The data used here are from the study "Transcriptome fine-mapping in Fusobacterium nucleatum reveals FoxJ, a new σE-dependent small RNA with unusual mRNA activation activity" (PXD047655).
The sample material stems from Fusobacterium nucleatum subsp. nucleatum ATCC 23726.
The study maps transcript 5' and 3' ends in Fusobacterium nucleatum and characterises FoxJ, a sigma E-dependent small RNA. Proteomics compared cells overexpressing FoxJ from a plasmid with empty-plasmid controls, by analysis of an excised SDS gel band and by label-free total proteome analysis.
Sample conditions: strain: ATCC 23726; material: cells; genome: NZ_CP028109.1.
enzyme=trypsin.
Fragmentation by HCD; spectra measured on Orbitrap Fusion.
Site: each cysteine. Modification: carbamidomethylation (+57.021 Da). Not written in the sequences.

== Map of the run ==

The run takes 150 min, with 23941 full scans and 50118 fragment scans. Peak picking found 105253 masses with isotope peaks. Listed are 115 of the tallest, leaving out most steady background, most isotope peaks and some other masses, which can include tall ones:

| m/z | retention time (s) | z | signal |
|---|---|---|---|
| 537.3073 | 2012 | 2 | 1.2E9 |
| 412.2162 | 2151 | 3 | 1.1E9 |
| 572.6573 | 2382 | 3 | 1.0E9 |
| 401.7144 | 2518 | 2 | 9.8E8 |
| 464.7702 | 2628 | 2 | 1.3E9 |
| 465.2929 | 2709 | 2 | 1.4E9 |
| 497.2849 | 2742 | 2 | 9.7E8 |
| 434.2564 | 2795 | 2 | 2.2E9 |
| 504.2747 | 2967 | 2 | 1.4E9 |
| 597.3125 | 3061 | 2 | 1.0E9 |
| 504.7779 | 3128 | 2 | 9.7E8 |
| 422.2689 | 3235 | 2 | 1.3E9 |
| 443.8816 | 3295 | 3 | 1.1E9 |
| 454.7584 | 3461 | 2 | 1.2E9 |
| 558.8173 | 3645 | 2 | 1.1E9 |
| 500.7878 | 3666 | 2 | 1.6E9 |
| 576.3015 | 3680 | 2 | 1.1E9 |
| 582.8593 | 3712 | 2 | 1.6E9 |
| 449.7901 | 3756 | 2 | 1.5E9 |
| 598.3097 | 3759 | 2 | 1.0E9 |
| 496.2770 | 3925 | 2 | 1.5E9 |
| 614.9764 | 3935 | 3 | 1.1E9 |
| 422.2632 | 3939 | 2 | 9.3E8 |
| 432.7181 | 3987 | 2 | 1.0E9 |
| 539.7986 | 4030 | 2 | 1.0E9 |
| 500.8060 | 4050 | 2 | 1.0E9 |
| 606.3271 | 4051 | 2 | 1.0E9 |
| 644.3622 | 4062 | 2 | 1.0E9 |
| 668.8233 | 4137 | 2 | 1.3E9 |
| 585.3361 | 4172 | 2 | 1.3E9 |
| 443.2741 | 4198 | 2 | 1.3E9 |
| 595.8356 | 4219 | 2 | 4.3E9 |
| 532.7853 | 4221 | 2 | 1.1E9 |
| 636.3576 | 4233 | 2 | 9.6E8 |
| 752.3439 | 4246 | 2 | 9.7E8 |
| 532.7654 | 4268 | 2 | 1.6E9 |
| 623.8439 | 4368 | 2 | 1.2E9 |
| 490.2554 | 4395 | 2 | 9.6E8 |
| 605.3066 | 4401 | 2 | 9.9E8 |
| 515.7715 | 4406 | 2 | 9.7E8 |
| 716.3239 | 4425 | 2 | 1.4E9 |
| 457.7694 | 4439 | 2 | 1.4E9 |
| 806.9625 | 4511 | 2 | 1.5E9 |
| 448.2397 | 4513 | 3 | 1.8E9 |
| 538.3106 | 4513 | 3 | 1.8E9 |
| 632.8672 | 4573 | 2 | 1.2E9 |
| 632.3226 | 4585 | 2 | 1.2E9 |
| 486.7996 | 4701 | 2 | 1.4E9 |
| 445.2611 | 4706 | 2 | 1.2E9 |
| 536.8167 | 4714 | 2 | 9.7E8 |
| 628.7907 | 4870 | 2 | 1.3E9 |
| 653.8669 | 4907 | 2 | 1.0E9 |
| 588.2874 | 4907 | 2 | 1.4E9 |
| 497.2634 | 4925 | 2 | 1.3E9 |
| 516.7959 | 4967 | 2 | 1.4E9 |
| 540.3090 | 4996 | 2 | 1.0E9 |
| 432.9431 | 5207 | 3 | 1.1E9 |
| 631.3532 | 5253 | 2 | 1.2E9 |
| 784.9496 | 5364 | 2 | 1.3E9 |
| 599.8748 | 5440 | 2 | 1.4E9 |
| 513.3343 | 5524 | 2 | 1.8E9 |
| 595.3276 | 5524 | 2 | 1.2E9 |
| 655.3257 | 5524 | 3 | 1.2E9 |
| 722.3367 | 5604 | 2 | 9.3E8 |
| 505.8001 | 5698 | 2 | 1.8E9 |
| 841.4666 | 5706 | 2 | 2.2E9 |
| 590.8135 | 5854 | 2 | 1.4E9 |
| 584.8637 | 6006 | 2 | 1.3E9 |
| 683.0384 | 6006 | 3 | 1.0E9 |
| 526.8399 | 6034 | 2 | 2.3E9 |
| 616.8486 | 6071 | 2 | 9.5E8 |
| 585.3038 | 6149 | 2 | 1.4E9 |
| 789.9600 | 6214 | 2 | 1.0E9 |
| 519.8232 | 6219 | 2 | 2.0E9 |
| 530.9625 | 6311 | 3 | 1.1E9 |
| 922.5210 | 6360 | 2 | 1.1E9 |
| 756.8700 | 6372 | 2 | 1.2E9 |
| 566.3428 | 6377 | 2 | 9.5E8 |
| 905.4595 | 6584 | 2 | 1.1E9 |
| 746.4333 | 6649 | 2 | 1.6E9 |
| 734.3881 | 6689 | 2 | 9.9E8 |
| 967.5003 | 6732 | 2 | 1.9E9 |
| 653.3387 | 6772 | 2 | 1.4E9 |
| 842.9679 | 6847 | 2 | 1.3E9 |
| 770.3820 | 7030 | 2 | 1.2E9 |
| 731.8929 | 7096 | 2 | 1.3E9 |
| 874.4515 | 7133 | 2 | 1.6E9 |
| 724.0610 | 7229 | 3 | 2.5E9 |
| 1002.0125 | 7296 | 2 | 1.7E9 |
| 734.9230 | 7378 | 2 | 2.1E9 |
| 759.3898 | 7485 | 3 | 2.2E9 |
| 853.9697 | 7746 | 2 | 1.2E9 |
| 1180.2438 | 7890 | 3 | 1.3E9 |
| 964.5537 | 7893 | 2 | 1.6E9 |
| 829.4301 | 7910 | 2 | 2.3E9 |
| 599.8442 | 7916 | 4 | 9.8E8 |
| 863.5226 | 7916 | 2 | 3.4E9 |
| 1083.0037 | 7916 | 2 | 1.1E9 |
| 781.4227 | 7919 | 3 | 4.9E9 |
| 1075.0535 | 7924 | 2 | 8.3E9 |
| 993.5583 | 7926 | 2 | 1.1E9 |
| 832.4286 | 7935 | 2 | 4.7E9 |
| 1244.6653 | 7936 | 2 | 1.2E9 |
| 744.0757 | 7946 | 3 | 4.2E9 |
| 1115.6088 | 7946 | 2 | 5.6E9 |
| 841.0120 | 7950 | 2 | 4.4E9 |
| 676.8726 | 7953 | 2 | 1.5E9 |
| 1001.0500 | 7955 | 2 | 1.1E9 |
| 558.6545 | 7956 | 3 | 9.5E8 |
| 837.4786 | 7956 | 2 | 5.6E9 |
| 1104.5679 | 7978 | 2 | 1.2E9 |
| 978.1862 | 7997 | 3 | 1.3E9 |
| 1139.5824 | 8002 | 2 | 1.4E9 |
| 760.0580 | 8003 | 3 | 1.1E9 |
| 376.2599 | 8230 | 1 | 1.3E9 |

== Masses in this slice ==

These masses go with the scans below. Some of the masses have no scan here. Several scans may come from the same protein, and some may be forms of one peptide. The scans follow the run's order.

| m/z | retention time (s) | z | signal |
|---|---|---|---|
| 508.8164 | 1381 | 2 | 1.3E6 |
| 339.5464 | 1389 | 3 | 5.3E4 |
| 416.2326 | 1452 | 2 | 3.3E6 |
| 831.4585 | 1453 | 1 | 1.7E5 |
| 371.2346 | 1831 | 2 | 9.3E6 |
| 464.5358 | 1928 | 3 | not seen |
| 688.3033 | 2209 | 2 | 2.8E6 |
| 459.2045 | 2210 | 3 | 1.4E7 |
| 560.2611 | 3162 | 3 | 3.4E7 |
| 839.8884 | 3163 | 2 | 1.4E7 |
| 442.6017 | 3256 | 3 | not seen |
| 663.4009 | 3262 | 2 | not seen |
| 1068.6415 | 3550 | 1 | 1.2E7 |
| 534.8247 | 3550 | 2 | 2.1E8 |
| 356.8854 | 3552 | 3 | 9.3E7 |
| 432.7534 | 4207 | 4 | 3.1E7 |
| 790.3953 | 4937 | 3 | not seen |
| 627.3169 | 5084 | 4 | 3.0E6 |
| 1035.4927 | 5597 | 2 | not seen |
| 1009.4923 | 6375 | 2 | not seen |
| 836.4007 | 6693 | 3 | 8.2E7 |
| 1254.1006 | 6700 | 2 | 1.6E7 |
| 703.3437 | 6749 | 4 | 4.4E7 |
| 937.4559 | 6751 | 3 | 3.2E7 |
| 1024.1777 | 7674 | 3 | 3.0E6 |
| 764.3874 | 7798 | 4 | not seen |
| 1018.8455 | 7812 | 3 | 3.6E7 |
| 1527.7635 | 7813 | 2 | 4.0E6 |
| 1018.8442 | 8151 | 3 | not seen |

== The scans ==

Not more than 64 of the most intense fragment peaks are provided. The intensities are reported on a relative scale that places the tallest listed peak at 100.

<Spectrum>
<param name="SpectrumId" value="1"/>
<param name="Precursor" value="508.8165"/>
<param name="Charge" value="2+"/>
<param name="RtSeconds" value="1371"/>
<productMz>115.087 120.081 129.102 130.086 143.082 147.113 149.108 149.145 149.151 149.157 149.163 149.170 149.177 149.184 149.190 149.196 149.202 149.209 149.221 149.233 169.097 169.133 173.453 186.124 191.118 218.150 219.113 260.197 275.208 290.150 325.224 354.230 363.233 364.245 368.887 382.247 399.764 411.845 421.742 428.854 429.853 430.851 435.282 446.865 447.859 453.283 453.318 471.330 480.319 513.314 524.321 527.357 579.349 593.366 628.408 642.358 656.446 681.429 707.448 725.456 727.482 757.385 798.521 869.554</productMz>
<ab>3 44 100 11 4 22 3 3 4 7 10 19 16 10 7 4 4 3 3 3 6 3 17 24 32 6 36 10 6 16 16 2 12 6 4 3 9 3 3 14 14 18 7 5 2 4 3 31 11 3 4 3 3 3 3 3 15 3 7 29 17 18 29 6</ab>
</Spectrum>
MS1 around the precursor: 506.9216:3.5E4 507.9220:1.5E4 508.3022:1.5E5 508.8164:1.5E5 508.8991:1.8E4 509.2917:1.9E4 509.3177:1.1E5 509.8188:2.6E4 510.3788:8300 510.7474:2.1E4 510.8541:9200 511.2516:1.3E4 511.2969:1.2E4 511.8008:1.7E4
Best hit: FAAAGKPVKK
Certainty: 0.99
Could also be: -
Annotated peaks:
120.081	imm. F
129.102	y_1-18
130.086	y_1-17
147.113	y_1
191.118	a_2
219.113	b_2
275.208	y_2
290.150	b_3
325.224	int. KPV
364.245	y_7^2+
382.247	int. GKPV
399.764	y_8^2+
435.282	y_9^2+
453.318	y_4-18
471.330	y_4
656.446	y_6
727.482	y_7
798.521	y_8
869.554	y_9

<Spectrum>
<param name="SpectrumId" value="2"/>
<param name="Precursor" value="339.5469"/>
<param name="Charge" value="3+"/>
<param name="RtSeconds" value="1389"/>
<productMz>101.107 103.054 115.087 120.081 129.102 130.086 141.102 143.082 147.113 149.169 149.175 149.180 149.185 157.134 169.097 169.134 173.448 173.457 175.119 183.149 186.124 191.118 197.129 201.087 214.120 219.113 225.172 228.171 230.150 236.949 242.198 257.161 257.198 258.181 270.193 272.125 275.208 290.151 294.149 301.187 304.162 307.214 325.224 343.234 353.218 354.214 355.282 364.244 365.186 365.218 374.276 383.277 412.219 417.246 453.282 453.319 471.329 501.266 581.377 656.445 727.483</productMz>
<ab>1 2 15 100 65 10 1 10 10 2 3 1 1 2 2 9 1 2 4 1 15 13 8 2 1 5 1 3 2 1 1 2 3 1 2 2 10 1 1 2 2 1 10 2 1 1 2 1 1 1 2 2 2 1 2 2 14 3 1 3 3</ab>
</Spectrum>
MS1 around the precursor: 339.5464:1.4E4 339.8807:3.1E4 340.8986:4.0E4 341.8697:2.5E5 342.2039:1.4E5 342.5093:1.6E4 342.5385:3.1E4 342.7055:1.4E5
The same neutral mass as scan 1, at another charge and at about the same time. Recurring here: scan 1's b_2, b_3, y_1, y_2, y_4, y_6, y_7 and y_7^2+.
Best hit: FAAAGKPVKK
Certainty: 0.99
Could also be: -
Annotated peaks:
101.107	imm. K
115.087	int. AA-28
120.081	imm. F
129.102	y_1-18
130.086	y_1-17
143.082	int. AA
147.113	y_1
169.134	int. PV-28
186.124	int. GK
191.118	a_2
197.129	int. PV
214.120	int. AAA
219.113	b_2
228.171	int. VK
257.161	int. AGK
257.198	y_2-18
258.181	y_2-17
275.208	y_2
290.151	b_3
325.224	int. KPV
354.214	int. AGKP
364.244	y_7^2+
374.276	y_3
453.319	y_4-18
471.329	y_4
656.445	y_6
727.483	y_7

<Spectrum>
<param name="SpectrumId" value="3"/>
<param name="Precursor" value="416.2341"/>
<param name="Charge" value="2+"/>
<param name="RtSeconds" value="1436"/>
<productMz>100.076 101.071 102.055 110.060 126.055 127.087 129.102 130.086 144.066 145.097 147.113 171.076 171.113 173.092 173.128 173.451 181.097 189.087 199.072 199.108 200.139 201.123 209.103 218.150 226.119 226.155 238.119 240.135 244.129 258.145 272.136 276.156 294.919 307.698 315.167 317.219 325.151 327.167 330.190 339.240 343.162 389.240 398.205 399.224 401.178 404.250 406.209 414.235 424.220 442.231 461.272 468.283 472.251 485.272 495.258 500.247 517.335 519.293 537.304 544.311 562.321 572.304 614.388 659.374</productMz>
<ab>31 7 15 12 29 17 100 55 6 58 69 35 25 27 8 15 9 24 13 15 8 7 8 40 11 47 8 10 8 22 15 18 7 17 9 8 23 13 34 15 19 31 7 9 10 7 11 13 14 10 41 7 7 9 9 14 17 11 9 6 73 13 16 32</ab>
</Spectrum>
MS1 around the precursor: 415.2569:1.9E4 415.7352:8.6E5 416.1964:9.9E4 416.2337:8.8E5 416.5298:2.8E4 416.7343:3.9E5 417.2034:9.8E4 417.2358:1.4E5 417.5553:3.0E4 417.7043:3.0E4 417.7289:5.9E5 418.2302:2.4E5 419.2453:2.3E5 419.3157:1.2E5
Best hit: ATPTGSVAK
Certainty: 0.99
Could also be: -
Annotated peaks:
129.102	y_1-18
130.086	y_1-17
145.097	a_2
147.113	y_1
173.092	b_2
200.139	y_2-18
201.123	y_2-17
218.150	y_2
226.119	int. GSV-18
240.135	int. SVA-18
244.129	int. GSV
258.145	int. SVA
315.167	int. GSVA
317.219	y_3
330.190	y_7^2+
343.162	int. PTGS
404.250	y_4
442.231	int. PTGSV
461.272	y_5
544.311	y_6-18
562.321	y_6
659.374	y_7

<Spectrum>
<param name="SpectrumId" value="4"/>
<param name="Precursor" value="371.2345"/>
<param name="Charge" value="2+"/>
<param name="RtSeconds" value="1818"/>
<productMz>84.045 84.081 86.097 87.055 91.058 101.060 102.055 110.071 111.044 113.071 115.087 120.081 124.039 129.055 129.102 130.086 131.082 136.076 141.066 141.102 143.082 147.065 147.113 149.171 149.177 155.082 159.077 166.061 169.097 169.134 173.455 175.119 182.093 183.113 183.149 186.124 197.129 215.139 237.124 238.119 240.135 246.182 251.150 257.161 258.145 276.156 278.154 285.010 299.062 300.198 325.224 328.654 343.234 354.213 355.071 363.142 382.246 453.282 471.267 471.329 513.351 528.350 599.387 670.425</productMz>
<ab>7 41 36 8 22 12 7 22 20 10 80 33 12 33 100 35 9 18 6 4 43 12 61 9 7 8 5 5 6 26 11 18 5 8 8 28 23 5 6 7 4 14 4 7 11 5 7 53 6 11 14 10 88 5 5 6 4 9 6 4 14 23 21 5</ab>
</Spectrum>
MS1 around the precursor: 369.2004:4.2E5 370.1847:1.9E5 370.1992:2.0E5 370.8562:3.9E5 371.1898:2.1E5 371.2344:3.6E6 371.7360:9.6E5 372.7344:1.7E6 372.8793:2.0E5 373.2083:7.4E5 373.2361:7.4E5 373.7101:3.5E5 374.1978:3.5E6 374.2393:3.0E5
Best hit: AAAGKPVK
Certainty: 0.99
Could also be: -
Annotated peaks:
84.081	imm. K-17
115.087	a_2
129.102	y_1-18
130.086	y_1-17
143.082	b_2
147.113	y_1
186.124	a_3
240.135	b_6-17^2+
246.182	y_2
257.161	int. AGK
300.198	y_6^2+
325.224	y_3-18
343.234	y_3
354.213	int. AGKP
382.246	int. GKPV
471.329	y_4
528.350	y_5
599.387	y_6
670.425	y_7

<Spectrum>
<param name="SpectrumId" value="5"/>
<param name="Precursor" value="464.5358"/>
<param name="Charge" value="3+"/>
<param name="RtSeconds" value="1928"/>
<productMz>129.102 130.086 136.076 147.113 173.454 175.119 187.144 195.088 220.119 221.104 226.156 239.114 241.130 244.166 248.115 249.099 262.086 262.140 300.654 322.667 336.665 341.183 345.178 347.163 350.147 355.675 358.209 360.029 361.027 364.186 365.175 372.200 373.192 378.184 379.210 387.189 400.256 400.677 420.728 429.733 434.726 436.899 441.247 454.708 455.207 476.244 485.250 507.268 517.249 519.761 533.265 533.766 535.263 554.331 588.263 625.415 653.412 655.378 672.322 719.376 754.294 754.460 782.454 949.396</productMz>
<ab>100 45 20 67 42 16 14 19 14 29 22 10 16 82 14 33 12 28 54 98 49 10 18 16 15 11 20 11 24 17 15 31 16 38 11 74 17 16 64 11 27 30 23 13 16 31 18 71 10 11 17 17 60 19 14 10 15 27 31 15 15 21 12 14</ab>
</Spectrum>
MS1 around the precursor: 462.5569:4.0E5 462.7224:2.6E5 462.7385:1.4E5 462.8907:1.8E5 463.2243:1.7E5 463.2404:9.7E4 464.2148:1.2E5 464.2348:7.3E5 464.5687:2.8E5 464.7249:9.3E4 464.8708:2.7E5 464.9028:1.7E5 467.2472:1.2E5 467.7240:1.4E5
Best hit: IQHTM[+15.9949]EENMDK
Certainty: 0.75
Could also be: IQHTMEENM[+15.9949]DK (confidence 0.15)
Annotated peaks for the leading candidate:
129.102	y_1-18
130.086	y_1-17
147.113	y_1
262.140	y_2
379.210	b_3
949.396	y_8-64
Likely also present: TRNYHTLM[+15.9949]NPK, 3+, precursor 464.24. Ions: y_2 244.166, y_3 358.209, b_3 372.200, b_4 535.263, b_5 672.322, y_6 719.376

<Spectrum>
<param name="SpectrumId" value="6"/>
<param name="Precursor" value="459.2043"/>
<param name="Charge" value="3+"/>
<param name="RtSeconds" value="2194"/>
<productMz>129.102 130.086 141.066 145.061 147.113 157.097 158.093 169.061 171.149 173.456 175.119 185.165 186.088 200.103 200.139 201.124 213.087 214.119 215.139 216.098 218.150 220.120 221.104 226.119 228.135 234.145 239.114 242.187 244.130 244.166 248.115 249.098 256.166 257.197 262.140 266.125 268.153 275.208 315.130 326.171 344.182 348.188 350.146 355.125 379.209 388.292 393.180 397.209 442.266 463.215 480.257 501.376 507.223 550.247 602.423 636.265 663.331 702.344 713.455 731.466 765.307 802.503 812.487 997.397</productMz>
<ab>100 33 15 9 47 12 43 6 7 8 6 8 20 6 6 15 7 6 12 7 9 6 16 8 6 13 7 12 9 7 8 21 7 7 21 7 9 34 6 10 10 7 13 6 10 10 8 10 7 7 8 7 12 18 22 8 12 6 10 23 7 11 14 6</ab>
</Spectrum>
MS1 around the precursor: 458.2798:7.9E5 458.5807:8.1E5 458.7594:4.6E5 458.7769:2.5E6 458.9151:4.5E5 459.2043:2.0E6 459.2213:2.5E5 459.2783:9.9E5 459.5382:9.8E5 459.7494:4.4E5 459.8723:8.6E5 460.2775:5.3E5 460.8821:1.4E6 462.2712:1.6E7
Best hit: IQHTMEENMDK
Certainty: 0.99
Could also be: -
Annotated peaks:
129.102	y_1-18
130.086	y_1-17
147.113	y_1
244.130	y_2-18
262.140	y_2
379.209	b_3
393.180	y_3
480.257	b_4
507.223	y_4
636.265	y_5
765.307	y_6
997.397	y_8
Likely also present: NAETLIKK, 2+, precursor 458.78. Ions: b_2 186.088, y_2 275.208, b_3 315.130, y_3 388.292, y_4 501.376, y_5 602.423, y_6 731.466, y_7 802.503

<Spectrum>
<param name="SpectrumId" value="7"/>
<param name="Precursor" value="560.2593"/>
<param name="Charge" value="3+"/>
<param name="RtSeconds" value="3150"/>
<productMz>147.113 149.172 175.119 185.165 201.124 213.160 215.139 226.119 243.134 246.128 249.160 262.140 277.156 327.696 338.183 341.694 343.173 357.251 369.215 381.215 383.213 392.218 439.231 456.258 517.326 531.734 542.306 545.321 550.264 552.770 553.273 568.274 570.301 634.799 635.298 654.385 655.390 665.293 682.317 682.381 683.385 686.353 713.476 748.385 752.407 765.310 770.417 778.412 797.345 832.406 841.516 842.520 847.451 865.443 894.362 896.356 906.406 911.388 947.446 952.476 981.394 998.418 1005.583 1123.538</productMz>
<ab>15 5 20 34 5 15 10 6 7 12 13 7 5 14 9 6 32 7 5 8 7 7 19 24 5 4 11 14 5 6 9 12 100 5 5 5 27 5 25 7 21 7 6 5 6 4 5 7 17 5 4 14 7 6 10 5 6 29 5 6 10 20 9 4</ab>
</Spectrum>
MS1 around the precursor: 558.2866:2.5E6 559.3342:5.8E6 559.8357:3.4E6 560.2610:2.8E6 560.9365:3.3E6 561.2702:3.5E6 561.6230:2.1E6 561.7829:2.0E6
Relative to scan 6, the neutral mass is about 303.17 Da heavier. Recurring here: scan 6's y_1, y_2 and y_6. Shifted by that mass: scan 6's b_3 to 682.381 (b_5 here).
Best hit: FRIQHTMEENMDK
Certainty: 0.90
Could also be: -
Annotated peaks:
147.113	y_1
262.140	y_2
341.694	b_5^2+
383.213	b_6-18^2+
392.218	b_6^2+
517.326	a_4
545.321	b_4
634.799	b_10-18^2+
635.298	b_10-18^2+ M+1
654.385	a_5
682.381	b_5
765.310	y_6
896.356	y_7
Likely also present: RADLNLSNDNETYR, 3+, precursor 560.94. Ions: y_1 175.119, y_2 338.183, b_3 343.173, y_3 439.231, b_4 456.258, y_4 568.274, b_5 570.301, y_5 682.317, b_6 683.385, b_7 770.417, y_6 797.345, y_7 911.388, y_8 998.418

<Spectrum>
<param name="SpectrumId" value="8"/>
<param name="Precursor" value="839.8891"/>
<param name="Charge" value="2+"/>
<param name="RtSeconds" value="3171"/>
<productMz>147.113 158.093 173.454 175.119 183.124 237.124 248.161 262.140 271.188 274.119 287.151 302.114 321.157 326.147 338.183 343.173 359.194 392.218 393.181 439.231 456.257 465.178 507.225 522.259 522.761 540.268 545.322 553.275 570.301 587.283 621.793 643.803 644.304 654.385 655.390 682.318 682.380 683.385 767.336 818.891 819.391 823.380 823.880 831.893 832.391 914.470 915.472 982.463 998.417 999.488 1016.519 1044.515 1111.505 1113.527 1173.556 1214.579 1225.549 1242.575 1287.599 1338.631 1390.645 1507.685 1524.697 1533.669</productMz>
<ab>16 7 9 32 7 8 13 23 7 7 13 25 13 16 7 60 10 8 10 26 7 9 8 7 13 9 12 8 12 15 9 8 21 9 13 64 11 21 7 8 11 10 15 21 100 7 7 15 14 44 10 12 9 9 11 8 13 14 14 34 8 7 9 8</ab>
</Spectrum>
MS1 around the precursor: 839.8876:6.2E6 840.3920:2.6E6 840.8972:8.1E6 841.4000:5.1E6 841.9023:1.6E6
The same neutral mass as scan 7, at another charge and at about the same time. Recurring here: that scan's b_4, b_5, b_6^2+, y_1 and y_2.
Best hit: FRIQHTMEENMDK
Certainty: 0.90
Could also be: -
Annotated peaks:
147.113	y_1
262.140	y_2
287.151	b_2-17
392.218	b_6^2+
393.181	y_3
507.225	y_4
522.259	b_8^2+
545.322	b_4
643.803	b_10^2+
654.385	a_5
682.380	b_5
914.470	b_7
915.472	b_7 M+1

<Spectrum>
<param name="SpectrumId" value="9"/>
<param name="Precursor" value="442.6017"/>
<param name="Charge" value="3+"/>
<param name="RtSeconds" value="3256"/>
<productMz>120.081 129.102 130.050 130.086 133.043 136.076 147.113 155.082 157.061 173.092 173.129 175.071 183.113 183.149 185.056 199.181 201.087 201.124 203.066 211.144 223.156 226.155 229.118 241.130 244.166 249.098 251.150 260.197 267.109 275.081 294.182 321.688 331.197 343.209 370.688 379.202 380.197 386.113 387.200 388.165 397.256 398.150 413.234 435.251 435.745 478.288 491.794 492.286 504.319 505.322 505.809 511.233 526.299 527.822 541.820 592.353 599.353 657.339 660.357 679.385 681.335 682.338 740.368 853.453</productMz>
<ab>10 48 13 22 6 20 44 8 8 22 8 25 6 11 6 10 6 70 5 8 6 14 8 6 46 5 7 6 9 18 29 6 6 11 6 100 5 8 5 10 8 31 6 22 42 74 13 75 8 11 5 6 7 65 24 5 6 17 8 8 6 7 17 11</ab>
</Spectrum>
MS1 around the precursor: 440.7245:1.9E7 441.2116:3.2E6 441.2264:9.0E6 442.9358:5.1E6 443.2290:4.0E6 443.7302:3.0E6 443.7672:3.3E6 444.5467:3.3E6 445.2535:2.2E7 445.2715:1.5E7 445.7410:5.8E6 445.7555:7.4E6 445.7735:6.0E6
Best hit: TREVRDILVPK
Certainty: 0.99
Could also be: -
Annotated peaks:
129.102	y_1-18
130.086	y_1-17
147.113	y_1
226.155	y_2-18
241.130	b_2-17
244.166	y_2
321.688	b_5^2+
370.688	b_6-17^2+
379.202	b_6^2+
387.200	b_3
435.745	b_7^2+
492.286	b_8^2+
541.820	b_9^2+
740.368	b_6-17
853.453	b_7-17

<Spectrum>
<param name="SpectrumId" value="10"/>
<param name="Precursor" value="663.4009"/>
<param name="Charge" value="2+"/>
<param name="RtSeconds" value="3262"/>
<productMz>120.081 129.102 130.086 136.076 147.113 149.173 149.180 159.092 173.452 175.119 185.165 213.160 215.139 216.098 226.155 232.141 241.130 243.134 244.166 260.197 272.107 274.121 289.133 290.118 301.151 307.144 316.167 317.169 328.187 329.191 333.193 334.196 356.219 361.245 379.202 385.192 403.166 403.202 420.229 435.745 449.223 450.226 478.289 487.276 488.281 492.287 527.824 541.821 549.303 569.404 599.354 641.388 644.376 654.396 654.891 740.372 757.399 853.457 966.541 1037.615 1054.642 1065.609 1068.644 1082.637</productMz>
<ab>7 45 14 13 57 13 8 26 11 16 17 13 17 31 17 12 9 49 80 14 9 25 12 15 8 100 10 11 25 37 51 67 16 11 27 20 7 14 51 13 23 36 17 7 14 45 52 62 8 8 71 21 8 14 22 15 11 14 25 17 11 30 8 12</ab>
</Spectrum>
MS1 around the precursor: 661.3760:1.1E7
The same neutral mass as scan 9, in a different charge state and at about the same time. Shared peaks include that scan's b_6^2+, b_7^2+, b_8^2+, b_9^2+, y_1 and y_2.
Best hit: TREVRDILVPK
Certainty: 0.99
Could also be: -
Annotated peaks:
129.102	y_1-18
130.086	y_1-17
147.113	y_1
226.155	y_2-18
241.130	b_2-17
244.166	y_2
379.202	b_6^2+
435.745	b_7^2+
492.287	b_8^2+
541.821	b_9^2+
569.404	y_5
654.396	precursor-18^2+
654.891	precursor-17^2+
740.372	b_6-17
757.399	b_6
853.457	b_7-17
966.541	b_8-17
1054.642	a_9
1065.609	b_9-17
1068.644	y_9
1082.637	b_9

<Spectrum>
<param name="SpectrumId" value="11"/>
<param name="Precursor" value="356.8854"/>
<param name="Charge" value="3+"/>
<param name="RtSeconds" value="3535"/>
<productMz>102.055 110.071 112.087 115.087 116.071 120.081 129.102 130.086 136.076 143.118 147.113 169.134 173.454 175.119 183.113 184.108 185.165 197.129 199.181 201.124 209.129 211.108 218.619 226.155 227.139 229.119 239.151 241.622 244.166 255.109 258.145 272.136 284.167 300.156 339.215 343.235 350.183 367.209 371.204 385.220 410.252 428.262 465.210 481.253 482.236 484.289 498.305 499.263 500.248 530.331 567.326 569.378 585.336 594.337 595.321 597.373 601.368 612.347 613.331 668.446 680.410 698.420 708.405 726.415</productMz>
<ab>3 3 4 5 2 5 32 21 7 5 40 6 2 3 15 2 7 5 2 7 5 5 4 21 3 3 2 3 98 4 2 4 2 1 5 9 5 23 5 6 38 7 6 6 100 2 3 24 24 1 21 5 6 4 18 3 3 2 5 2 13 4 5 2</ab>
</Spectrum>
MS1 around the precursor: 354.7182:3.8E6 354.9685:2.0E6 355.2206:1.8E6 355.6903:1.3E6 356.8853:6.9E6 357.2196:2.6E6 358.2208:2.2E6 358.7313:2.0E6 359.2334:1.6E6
Compared with scan 10, this peptide measures about 257.15 Da lighter. The peaks in common include scan 10's y_1 and y_2. Shifted by that mass: that scan's b_6 to 500.248 (b_4 here).
Best hit: EVRDILVPK
Certainty: 0.99
Could also be: -
Annotated peaks:
102.055	a_1
112.087	imm. R-17
129.102	y_1-18
130.086	y_1-17
147.113	y_1
169.134	int. VP-28
184.108	b_3-18^2+
197.129	int. VP
201.124	a_2
211.108	b_2-18
226.155	y_2-18
227.139	y_2-17
229.119	b_2
241.622	b_4-18^2+
244.166	y_2
272.136	int. RD
343.235	y_3
367.209	b_3-18
371.204	int. VRD
385.220	b_3
482.236	b_4-18
484.289	int. VRDI
498.305	int. RDIL
500.248	b_4
585.336	a_5
595.321	b_5-18
613.331	b_5
698.420	a_6
708.405	b_6-18
726.415	b_6

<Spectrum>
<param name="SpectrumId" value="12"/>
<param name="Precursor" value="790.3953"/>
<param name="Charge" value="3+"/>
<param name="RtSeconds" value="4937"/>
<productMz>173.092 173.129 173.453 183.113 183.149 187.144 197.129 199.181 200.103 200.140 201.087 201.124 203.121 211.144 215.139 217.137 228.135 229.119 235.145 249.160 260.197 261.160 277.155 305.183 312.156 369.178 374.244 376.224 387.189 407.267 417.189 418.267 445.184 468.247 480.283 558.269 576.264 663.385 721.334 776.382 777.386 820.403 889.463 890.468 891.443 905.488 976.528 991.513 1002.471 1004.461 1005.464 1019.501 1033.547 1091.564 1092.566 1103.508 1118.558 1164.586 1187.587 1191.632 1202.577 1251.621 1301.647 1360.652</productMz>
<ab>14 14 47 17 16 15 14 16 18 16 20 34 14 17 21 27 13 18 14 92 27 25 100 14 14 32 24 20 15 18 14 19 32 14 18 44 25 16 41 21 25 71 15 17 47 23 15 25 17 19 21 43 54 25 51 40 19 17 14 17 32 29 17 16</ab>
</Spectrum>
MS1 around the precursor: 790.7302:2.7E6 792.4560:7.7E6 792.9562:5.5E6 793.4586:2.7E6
Best hit: SYGHIYVAQVSMGANQQQFIK
Certainty: 0.50
Could also be: SYGHIYVAQVSMGANQQQFLK (confidence 0.50)
Annotated peaks for the leading candidate:
260.197	y_2
376.224	int. IYV
407.267	y_3
417.189	a_4
445.184	b_4
558.269	b_5
663.385	y_5
721.334	b_6
820.403	b_7
891.443	b_8
905.488	y_7
976.528	y_8
1002.471	b_9-17
1019.501	b_9
1033.547	y_9
1118.558	b_10
1164.586	y_10
1187.587	b_11-18
1251.621	y_11

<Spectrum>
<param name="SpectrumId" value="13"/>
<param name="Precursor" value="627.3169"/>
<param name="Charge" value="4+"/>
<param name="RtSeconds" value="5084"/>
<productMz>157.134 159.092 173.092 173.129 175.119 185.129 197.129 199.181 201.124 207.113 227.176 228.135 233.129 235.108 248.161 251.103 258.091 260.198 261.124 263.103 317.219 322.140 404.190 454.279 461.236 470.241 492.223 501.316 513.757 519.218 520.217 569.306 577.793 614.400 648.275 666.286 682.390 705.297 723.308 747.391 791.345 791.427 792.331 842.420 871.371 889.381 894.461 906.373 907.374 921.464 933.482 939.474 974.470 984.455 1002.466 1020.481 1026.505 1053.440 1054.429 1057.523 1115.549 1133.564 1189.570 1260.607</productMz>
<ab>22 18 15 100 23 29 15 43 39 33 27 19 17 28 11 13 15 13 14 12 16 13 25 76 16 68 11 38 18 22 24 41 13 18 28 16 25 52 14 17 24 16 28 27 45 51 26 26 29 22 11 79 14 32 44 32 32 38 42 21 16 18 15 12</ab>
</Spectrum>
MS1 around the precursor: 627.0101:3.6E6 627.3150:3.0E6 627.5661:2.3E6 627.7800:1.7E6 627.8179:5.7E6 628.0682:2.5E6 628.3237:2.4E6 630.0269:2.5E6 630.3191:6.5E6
Best hit: EAEAHQGPSIIIAYSPCIN[+0.9840]HGIK
Certainty: 0.99
Could also be: -
Annotated peaks:
157.134	int. IA-28
173.092	a_2
173.129	int. SI-28
185.129	int. IA
199.181	int. II-28
201.124	int. SI
207.113	int. AY-28
227.176	int. II
228.135	y_6^3+
235.108	int. AY
251.103	int. YS
258.091	int. PC
260.198	y_2
317.219	y_3
322.140	int. AYS
454.279	y_4
470.241	y_8^2+
513.757	y_9^2+
520.217	b_5-18
569.306	y_5
648.275	b_6-18
666.286	b_6
682.390	y_6
705.297	b_7-18
723.308	b_7
791.427	y_14-18^2+
842.420	y_7
889.381	b_9-18
939.474	y_8
1002.466	b_10-18
1020.481	b_10
1026.505	y_9
1115.549	b_11-18
1133.564	b_11
1189.570	y_10
1260.607	y_11

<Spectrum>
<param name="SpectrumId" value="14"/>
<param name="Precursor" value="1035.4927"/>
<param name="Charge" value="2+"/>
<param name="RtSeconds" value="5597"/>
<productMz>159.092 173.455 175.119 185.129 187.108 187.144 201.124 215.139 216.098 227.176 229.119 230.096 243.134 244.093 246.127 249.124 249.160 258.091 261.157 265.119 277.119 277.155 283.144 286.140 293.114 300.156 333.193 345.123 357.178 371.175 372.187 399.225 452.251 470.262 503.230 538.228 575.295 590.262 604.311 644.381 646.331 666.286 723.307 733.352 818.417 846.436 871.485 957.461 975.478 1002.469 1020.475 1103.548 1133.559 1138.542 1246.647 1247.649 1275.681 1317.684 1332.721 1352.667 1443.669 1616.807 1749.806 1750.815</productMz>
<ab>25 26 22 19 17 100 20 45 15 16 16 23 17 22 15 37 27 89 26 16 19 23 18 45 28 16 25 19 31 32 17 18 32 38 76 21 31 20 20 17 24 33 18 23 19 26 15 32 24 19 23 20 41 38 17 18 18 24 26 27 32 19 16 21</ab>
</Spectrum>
Relative to scan 13, the neutral mass is about 436.27 Da lighter. The peaks in common include that scan's b_6, b_7, b_10 and b_11.
Best hit: EAEAHQGPSIIIAYSPCIN
Certainty: 0.90
Could also be: -
Annotated peaks:
229.119	y_2-17
503.230	y_4
538.228	b_5
590.262	y_5
666.286	b_6
723.307	b_7
1002.469	b_10-18
1020.475	b_10
1133.559	b_11
1246.647	b_12
1247.649	b_12 M+1
1317.684	b_13

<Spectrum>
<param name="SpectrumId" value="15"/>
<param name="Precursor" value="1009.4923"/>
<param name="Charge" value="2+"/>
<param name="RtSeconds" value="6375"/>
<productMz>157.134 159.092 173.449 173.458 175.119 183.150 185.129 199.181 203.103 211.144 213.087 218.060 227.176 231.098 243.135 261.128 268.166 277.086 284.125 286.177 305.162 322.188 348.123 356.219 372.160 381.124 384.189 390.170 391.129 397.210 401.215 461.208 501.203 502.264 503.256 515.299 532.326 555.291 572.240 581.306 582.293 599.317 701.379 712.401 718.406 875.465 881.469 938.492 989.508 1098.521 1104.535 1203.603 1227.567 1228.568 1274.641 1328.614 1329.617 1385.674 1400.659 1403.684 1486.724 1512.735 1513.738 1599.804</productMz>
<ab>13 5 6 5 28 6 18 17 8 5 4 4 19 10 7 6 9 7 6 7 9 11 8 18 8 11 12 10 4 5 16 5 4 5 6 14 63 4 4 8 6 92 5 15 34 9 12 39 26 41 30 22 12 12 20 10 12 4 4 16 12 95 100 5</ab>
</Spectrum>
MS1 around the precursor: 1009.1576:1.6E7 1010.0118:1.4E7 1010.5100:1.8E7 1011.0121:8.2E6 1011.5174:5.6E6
Best hit: TEM[+15.9949]KLATECGYWPIFR
Certainty: 0.90
Could also be: -
Annotated peaks:
159.092	imm. W
175.119	y_1
203.103	a_2
213.087	b_2-18
231.098	b_2
268.166	int. LAT-18
286.177	int. LAT
305.162	y_2-17
322.188	y_2
381.124	int. CGY
391.129	int. TEC
515.299	y_4-17
532.326	y_4
701.379	y_5-17
718.406	y_5
881.469	y_6
938.492	y_7
1098.521	y_8
1227.567	y_9
1228.568	y_9 M+1
1328.614	y_10
1329.617	y_10 M+1
1512.735	y_12
1513.738	y_12 M+1

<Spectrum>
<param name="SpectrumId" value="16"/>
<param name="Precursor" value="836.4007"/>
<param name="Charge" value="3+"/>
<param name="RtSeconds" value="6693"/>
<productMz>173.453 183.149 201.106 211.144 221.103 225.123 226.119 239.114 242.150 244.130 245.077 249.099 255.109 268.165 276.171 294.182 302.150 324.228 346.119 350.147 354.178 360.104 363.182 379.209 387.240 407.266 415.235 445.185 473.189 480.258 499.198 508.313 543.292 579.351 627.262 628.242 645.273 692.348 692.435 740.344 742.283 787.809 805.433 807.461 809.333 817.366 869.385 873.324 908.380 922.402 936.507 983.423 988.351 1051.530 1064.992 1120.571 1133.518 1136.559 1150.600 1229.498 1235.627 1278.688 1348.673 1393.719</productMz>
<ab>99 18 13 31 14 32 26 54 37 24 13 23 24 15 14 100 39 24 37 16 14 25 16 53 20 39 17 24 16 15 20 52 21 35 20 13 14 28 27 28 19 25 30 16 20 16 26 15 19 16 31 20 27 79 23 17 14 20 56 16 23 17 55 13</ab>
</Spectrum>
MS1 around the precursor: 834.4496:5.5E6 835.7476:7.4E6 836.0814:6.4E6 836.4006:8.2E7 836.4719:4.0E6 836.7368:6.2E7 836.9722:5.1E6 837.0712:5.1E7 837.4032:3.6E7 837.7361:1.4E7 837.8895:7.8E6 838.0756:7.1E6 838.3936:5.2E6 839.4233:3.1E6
Compared with scan 6, this peptide measures about 1131.59 Da heavier. The peaks in common include scan 6's b_3 and b_4. Moved by the same mass: scan 6's y_1 to 1278.688 (y_11 here), y_2 to 1393.719 (y_12 here).
Best hit: IQHTMEENMDKVDEDIATLFK
Certainty: 0.99
Could also be: -
Annotated peaks:
221.103	int. HT-18
225.123	b_2-17
239.114	int. HT
242.150	b_2
244.130	int. DK
245.077	int. DE
276.171	y_2-18
294.182	y_2
360.104	int. DED
379.209	b_3
407.266	y_3
473.189	int. DEDI
480.258	b_4
499.198	int. HTME
508.313	y_4
579.351	y_5
692.435	y_6
740.344	b_6
807.461	y_7
869.385	b_7
908.380	b_15^2+
936.507	y_8
983.423	b_8
1051.530	y_9
1064.992	y_18^2+
1133.518	y_19^2+
1150.600	y_10
1229.498	b_10
1278.688	y_11
1393.719	y_12
Likely also present: ANCVAPGFIQTPMTDVLSEDTIK, 3+, precursor 836.41. Ions: b_3 346.119, b_4 445.185, y_6 692.348, y_7 805.433, b_8 817.366, y_10 1120.571, y_12 1348.673

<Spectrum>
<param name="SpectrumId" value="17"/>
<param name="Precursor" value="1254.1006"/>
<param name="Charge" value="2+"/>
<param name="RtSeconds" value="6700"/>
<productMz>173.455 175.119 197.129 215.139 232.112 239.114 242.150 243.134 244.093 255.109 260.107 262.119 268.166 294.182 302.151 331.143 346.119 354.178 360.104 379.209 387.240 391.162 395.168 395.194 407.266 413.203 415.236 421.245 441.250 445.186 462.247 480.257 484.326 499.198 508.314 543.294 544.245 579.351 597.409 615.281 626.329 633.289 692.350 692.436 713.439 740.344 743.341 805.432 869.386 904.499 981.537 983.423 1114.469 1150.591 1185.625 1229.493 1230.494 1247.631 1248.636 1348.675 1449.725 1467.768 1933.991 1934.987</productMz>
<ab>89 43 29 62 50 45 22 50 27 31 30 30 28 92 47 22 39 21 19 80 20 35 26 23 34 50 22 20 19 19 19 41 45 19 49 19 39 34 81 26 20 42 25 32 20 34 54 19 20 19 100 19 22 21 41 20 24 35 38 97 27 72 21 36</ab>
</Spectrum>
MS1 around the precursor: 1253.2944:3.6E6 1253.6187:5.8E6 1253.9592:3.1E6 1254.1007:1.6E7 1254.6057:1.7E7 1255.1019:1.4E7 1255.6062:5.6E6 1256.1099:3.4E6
The same neutral mass as scan 16, at another charge and at about the same time. Recurring here: that scan's b_8, b_10, y_2, y_3, y_4, y_5, y_6 and y_10.
Best hit: IQHTMEENMDKVDEDIATLFK
Certainty: 0.99
Could also be: -
Annotated peaks:
242.150	b_2
294.182	y_2
360.104	int. DED
379.209	b_3
407.266	y_3
462.247	b_4-18
480.257	b_4
499.198	int. HTME
508.314	y_4
579.351	y_5
692.436	y_6
740.344	b_6
869.386	b_7
983.423	b_8
1114.469	b_9
1150.591	y_10
1229.493	b_10
1230.494	b_10 M+1

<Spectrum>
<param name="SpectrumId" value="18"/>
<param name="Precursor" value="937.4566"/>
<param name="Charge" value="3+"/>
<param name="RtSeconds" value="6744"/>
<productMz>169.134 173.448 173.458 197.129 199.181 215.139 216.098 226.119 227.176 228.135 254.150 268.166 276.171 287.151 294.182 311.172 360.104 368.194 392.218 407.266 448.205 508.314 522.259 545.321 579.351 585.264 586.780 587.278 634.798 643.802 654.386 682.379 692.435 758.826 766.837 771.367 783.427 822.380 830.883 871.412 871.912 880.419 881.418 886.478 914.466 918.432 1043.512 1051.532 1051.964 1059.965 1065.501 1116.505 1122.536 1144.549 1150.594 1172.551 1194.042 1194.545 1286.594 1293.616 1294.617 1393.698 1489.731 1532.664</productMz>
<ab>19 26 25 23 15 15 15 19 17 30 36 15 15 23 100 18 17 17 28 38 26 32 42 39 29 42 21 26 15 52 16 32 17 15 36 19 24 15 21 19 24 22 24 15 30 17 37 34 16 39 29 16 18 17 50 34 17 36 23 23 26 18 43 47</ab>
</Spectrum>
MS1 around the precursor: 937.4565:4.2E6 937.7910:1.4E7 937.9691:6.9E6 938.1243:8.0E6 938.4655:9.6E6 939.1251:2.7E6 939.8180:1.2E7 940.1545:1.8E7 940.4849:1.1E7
Compared with scan 17, this peptide measures about 303.16 Da heavier. Shared peaks include scan 17's y_2, y_3, y_4, y_5, y_6 and y_10. Shifted by that mass: scan 17's b_2 to 545.321 (b_4 here), b_3 to 682.379 (b_5 here), b_4 to 783.427 (b_6 here), b_6 to 1043.512 (b_8 here), b_7 to 1172.551 (b_9 here).
Best hit: FRIQHTMEENMDKVDEDIATLFK
Certainty: 0.99
Could also be: -
Annotated peaks:
197.129	int. TL-18
215.139	int. TL
276.171	y_2-18
287.151	b_2-17
294.182	y_2
360.104	int. DED
392.218	b_6^2+
407.266	y_3
508.314	y_4
522.259	b_8^2+
545.321	b_4
579.351	y_5
586.780	b_9^2+
587.278	b_9^2+ M+1
634.798	b_10-18^2+
643.802	b_10^2+
654.386	a_5
682.379	b_5
692.435	y_6
766.837	b_12^2+
783.427	b_6
830.883	b_13^2+
871.412	b_14-18^2+
871.912	b_14-17^2+
880.419	b_14^2+
886.478	a_7
914.466	b_7
1043.512	b_8
1051.532	y_9
1059.965	b_17^2+
1116.505	b_18^2+
1150.594	y_10
1172.551	b_9
1194.042	b_20-17^2+
1194.545	b_20-17^2+ M+1
1286.594	b_10
1532.664	b_12

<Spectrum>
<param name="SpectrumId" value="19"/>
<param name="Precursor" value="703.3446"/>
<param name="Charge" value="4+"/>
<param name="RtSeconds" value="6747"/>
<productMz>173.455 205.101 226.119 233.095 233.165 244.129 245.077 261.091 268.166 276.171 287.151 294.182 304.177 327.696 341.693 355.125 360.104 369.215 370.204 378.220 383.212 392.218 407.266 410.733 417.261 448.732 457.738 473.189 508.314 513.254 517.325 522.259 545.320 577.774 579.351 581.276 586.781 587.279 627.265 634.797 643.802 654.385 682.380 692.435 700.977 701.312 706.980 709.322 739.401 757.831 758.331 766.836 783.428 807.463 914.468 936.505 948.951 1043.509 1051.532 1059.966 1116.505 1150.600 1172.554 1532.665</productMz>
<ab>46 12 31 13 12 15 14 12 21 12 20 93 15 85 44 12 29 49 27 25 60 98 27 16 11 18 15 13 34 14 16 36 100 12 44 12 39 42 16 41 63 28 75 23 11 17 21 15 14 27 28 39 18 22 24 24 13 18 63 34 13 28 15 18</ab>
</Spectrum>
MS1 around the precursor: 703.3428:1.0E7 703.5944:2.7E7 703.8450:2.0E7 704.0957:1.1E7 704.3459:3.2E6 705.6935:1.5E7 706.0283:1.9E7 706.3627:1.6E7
The same neutral mass as scan 18, in a different charge state and at about the same time. Recurring here: scan 18's b_18^2+, y_2, y_3, y_4, y_5, y_6, y_9 and y_10.
Best hit: FRIQHTMEENMDKVDEDIATLFK
Certainty: 0.99
Could also be: -
Annotated peaks:
205.101	int. TM-28
233.095	int. TM
244.129	int. DK
245.077	int. DE
261.091	int. ME
276.171	y_2-18
287.151	b_2-17
294.182	y_2
304.177	b_2
341.693	b_5^2+
360.104	int. DED
383.212	b_6-18^2+
392.218	b_6^2+
407.266	y_3
417.261	b_3
448.732	b_7-18^2+
457.738	b_7^2+
473.189	int. DEDI
508.314	y_4
513.254	b_8-18^2+
517.325	a_4
522.259	b_8^2+
545.320	b_4
577.774	b_9-18^2+
579.351	y_5
586.781	b_9^2+
587.279	b_14^3+
634.797	b_10-18^2+
643.802	b_10^2+
654.385	a_5
682.380	b_5
692.435	y_6
706.980	b_17^3+
709.322	b_11^2+
757.831	b_12-18^2+
758.331	b_12-18^2+ M+1
766.836	b_12^2+
783.428	b_6
807.463	y_7
914.468	b_7
936.505	y_8
948.951	y_16^2+
1043.509	b_8
1051.532	y_9
1059.966	b_17^2+
1116.505	b_18^2+
1150.600	y_10
1172.554	b_9
1532.665	b_12

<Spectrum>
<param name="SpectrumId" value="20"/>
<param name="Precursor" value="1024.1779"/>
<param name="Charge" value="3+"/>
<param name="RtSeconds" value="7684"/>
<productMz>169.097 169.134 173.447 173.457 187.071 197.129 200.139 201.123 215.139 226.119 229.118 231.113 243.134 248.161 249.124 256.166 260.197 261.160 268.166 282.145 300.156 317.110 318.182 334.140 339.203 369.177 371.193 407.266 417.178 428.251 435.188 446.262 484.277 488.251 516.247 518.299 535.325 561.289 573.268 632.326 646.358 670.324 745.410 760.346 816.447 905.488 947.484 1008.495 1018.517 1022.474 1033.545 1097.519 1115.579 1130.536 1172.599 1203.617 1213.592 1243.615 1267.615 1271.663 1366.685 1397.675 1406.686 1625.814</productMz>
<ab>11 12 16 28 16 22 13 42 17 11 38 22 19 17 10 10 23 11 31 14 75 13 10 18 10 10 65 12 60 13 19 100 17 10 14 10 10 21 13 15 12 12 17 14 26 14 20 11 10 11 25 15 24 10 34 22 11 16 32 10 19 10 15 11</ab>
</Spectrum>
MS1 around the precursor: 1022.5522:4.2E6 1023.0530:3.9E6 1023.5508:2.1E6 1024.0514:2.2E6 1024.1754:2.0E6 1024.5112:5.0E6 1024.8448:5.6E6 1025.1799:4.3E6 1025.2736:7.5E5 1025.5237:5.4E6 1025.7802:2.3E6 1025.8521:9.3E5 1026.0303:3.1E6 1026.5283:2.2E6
Best hit: DLAAIAMSYGHIYVAQVSM[+15.9949]GANQQQFIK
Certainty: 0.99
Could also be: -
Annotated peaks:
201.123	a_2
229.118	b_2
256.166	int. LAA
260.197	y_2
268.166	y_4^2+
282.145	b_3-18
300.156	b_3
371.193	b_4
407.266	y_3
484.277	b_5
518.299	y_4-17
535.325	y_4
646.358	y_5-17
905.488	y_7
1033.545	y_9
1130.536	b_11
1203.617	y_11-64
1243.615	b_12
1267.615	y_11
1366.685	y_12
1406.686	b_13
Likely also present: DAFTVGIVDDVTHTSLEVGPAMALADPTTK, 3+, precursor 1024.51. Ions: b_2 187.071, y_2 248.161, b_3 334.140, b_4 435.188, y_4 446.262, y_5 561.289, y_6 632.326, y_7 745.410, y_8 816.447, y_9 947.484, y_11 1115.579, y_12 1172.599, y_13 1271.663

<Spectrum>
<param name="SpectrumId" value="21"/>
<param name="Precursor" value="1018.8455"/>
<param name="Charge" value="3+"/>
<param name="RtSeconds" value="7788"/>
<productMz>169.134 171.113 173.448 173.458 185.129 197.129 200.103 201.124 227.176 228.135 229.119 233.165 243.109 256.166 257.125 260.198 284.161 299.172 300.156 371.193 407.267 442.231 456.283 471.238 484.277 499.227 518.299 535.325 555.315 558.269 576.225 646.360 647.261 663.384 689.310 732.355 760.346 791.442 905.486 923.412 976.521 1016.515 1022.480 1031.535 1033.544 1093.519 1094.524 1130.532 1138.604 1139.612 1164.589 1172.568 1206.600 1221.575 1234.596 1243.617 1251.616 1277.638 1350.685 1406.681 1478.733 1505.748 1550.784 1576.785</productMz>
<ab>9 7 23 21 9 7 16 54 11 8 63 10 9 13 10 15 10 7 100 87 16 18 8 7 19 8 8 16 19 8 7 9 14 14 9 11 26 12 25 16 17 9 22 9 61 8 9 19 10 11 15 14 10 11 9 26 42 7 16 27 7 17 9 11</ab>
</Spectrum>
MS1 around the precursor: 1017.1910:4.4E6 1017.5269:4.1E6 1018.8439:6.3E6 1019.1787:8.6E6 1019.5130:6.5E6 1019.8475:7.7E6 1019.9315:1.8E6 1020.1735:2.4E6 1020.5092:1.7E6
Relative to scan 20, the neutral mass is about 16.00 Da lighter. Shared peaks include that scan's b_11, b_12, b_13, y_2, y_3, y_4, y_7 and y_9. Moved by the same mass: that scan's y_11 to 1251.616, y_12 to 1350.685.
Best hit: DLAAIAMSYGHIYVAQVSMGANQQQFIK
Certainty: 0.99
Could also be: -
Annotated peaks:
171.113	int. VA
185.129	int. LA
200.103	int. AQ
201.124	a_2
228.135	int. QV
229.119	b_2
243.109	int. NQ
256.166	int. LAA
257.125	int. QQ
260.198	y_2
299.172	int. VAQ
300.156	b_3
371.193	b_4
407.267	y_3
456.283	a_5
471.238	int. YGHI
484.277	b_5
499.227	int. NQQQ
518.299	y_4-17
535.325	y_4
555.315	b_6
646.360	y_5-17
663.384	y_5
791.442	y_6
905.486	y_7
976.521	y_8
1016.515	y_9-17
1031.535	y_18^2+
1033.544	y_9
1130.532	b_11
1164.589	y_10
1234.596	y_11-17
1243.617	b_12
1251.616	y_11
1350.685	y_12
1406.681	b_13
1478.733	y_13
1505.748	b_14
1576.785	b_15

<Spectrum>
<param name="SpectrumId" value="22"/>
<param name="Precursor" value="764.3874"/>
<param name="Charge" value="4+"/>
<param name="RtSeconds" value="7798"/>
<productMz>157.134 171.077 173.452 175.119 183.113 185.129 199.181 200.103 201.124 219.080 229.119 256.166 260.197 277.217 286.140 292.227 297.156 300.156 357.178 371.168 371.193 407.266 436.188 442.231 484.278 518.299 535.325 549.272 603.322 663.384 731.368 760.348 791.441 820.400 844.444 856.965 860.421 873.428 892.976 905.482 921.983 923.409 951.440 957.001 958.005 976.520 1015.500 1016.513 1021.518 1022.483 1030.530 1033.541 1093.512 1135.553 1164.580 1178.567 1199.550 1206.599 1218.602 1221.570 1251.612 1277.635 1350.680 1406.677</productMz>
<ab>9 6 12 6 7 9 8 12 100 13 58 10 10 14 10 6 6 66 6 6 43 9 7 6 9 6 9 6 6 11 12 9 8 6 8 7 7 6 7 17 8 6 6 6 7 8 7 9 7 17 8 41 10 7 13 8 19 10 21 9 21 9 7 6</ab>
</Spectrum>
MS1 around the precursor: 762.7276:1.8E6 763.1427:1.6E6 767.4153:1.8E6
Same neutral mass as scan 21, at another charge and at about the same time. Shared peaks include scan 21's y_5, y_6, y_7, y_8, y_9, y_10, y_11 and y_12.
Best hit: DLAAIAMSYGHIYVAQVSMGANQQQFIK
Certainty: 0.99
Could also be: -
Annotated peaks:
157.134	int. LA-28
185.129	int. LA
200.103	int. AQ
201.124	a_2
219.080	int. MS
229.119	b_2
256.166	int. LAA
260.197	y_2
300.156	b_3
371.168	int. NQQ
371.193	b_4
407.266	y_3
484.278	b_5
518.299	y_4-17
535.325	y_4
663.384	y_5
731.368	y_13-17^2+
791.441	y_6
905.482	y_7
976.520	y_8
1016.513	y_9-17
1033.541	y_9
1164.580	y_10
1251.612	y_11
1350.680	y_12
1406.677	b_13

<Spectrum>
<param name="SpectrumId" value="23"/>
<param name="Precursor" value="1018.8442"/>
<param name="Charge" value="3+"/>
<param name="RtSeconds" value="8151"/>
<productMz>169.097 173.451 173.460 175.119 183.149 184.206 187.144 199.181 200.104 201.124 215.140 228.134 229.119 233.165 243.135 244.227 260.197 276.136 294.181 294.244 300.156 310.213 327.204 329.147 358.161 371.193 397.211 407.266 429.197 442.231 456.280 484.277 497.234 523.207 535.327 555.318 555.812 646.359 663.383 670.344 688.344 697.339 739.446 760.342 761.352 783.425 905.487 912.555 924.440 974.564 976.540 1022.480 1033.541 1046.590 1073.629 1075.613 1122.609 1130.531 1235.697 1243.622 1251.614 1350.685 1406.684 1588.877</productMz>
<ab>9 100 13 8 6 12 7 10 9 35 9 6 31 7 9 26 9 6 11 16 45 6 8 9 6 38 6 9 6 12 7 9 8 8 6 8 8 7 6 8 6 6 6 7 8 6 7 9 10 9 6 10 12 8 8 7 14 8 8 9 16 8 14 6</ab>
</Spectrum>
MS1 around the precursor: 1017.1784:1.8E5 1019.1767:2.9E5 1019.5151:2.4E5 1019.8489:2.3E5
The same precursor as scan 21, but 6 min later. Recurring here: scan 21's y_2, y_3, y_4, y_5, y_7, y_9, y_11 and y_12.
Best hit: DLAAIAMSYGHIYVAQVSMGANQQQFIK
Certainty: 0.99
Could also be: -
Annotated peaks:
201.124	a_2
229.119	b_2
260.197	y_2
300.156	b_3
327.204	int. AAIA
371.193	b_4
407.266	y_3
456.280	a_5
484.277	b_5
535.327	y_4
555.318	b_6
646.359	y_5-17
663.383	y_5
905.487	y_7
1033.541	y_9
1130.531	b_11
1243.622	b_12
1251.614	y_11
1350.685	y_12
1406.684	b_13

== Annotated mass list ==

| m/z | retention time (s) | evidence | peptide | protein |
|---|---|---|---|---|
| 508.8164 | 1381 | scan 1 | FAAAGKPVKK | nifJ |
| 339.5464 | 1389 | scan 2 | FAAAGKPVKK | nifJ |
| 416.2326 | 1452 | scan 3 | ATPTGSVAK | nifJ |
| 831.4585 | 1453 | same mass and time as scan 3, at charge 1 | ATPTGSVAK | nifJ |
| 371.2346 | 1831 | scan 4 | AAAGKPVK | nifJ |
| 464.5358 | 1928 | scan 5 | IQHTM[+15.9949]EENMDK (site uncertain) | nifJ |
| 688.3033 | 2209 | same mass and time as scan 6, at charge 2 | IQHTMEENMDK | nifJ |
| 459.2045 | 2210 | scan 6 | IQHTMEENMDK | nifJ |
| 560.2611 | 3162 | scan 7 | FRIQHTMEENMDK | nifJ |
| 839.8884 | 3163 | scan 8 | FRIQHTMEENMDK | nifJ |
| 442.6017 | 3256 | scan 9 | TREVRDILVPK | nifJ |
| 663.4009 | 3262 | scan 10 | TREVRDILVPK | nifJ |
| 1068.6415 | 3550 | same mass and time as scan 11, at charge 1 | EVRDILVPK | nifJ |
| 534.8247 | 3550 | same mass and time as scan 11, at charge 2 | EVRDILVPK | nifJ |
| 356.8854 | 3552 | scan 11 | EVRDILVPK | nifJ |
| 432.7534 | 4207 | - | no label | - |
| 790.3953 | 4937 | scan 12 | SYGHIYVAQVSMGANQQQFIK (I or L uncertain) | nifJ |
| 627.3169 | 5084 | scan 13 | EAEAHQGPSIIIAYSPCIN[+0.9840]HGIK | nifJ |
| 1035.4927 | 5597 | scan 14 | EAEAHQGPSIIIAYSPCIN | nifJ |
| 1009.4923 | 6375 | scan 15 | TEM[+15.9949]KLATECGYWPIFR | nifJ |
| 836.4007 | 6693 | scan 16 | IQHTMEENMDKVDEDIATLFK | nifJ |
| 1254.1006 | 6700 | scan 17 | IQHTMEENMDKVDEDIATLFK | nifJ |
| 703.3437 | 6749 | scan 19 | FRIQHTMEENMDKVDEDIATLFK | nifJ |
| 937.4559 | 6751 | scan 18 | FRIQHTMEENMDKVDEDIATLFK | nifJ |
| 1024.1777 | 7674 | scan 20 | DLAAIAMSYGHIYVAQVSM[+15.9949]GANQQQFIK | nifJ |
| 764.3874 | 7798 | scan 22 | DLAAIAMSYGHIYVAQVSMGANQQQFIK | nifJ |
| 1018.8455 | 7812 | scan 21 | DLAAIAMSYGHIYVAQVSMGANQQQFIK | nifJ |
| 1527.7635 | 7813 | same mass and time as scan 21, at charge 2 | DLAAIAMSYGHIYVAQVSMGANQQQFIK | nifJ |
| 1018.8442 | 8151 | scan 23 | DLAAIAMSYGHIYVAQVSMGANQQQFIK | nifJ |

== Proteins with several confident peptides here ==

- Scans 1, 2, 3, 4, 5, 6, 7, 8, 9, 10, 11, 12, 13, 14, 15, 16, 17, 18, 19, 20, 21, 22 and 23: 14 peptides of Pyruvate synthase (nifJ, D5RD18). These scans cover residues 898-920, 932-942, 1013-1031, 1033-1060, 1064-1086 and 1094-1109 of its 1188 residues.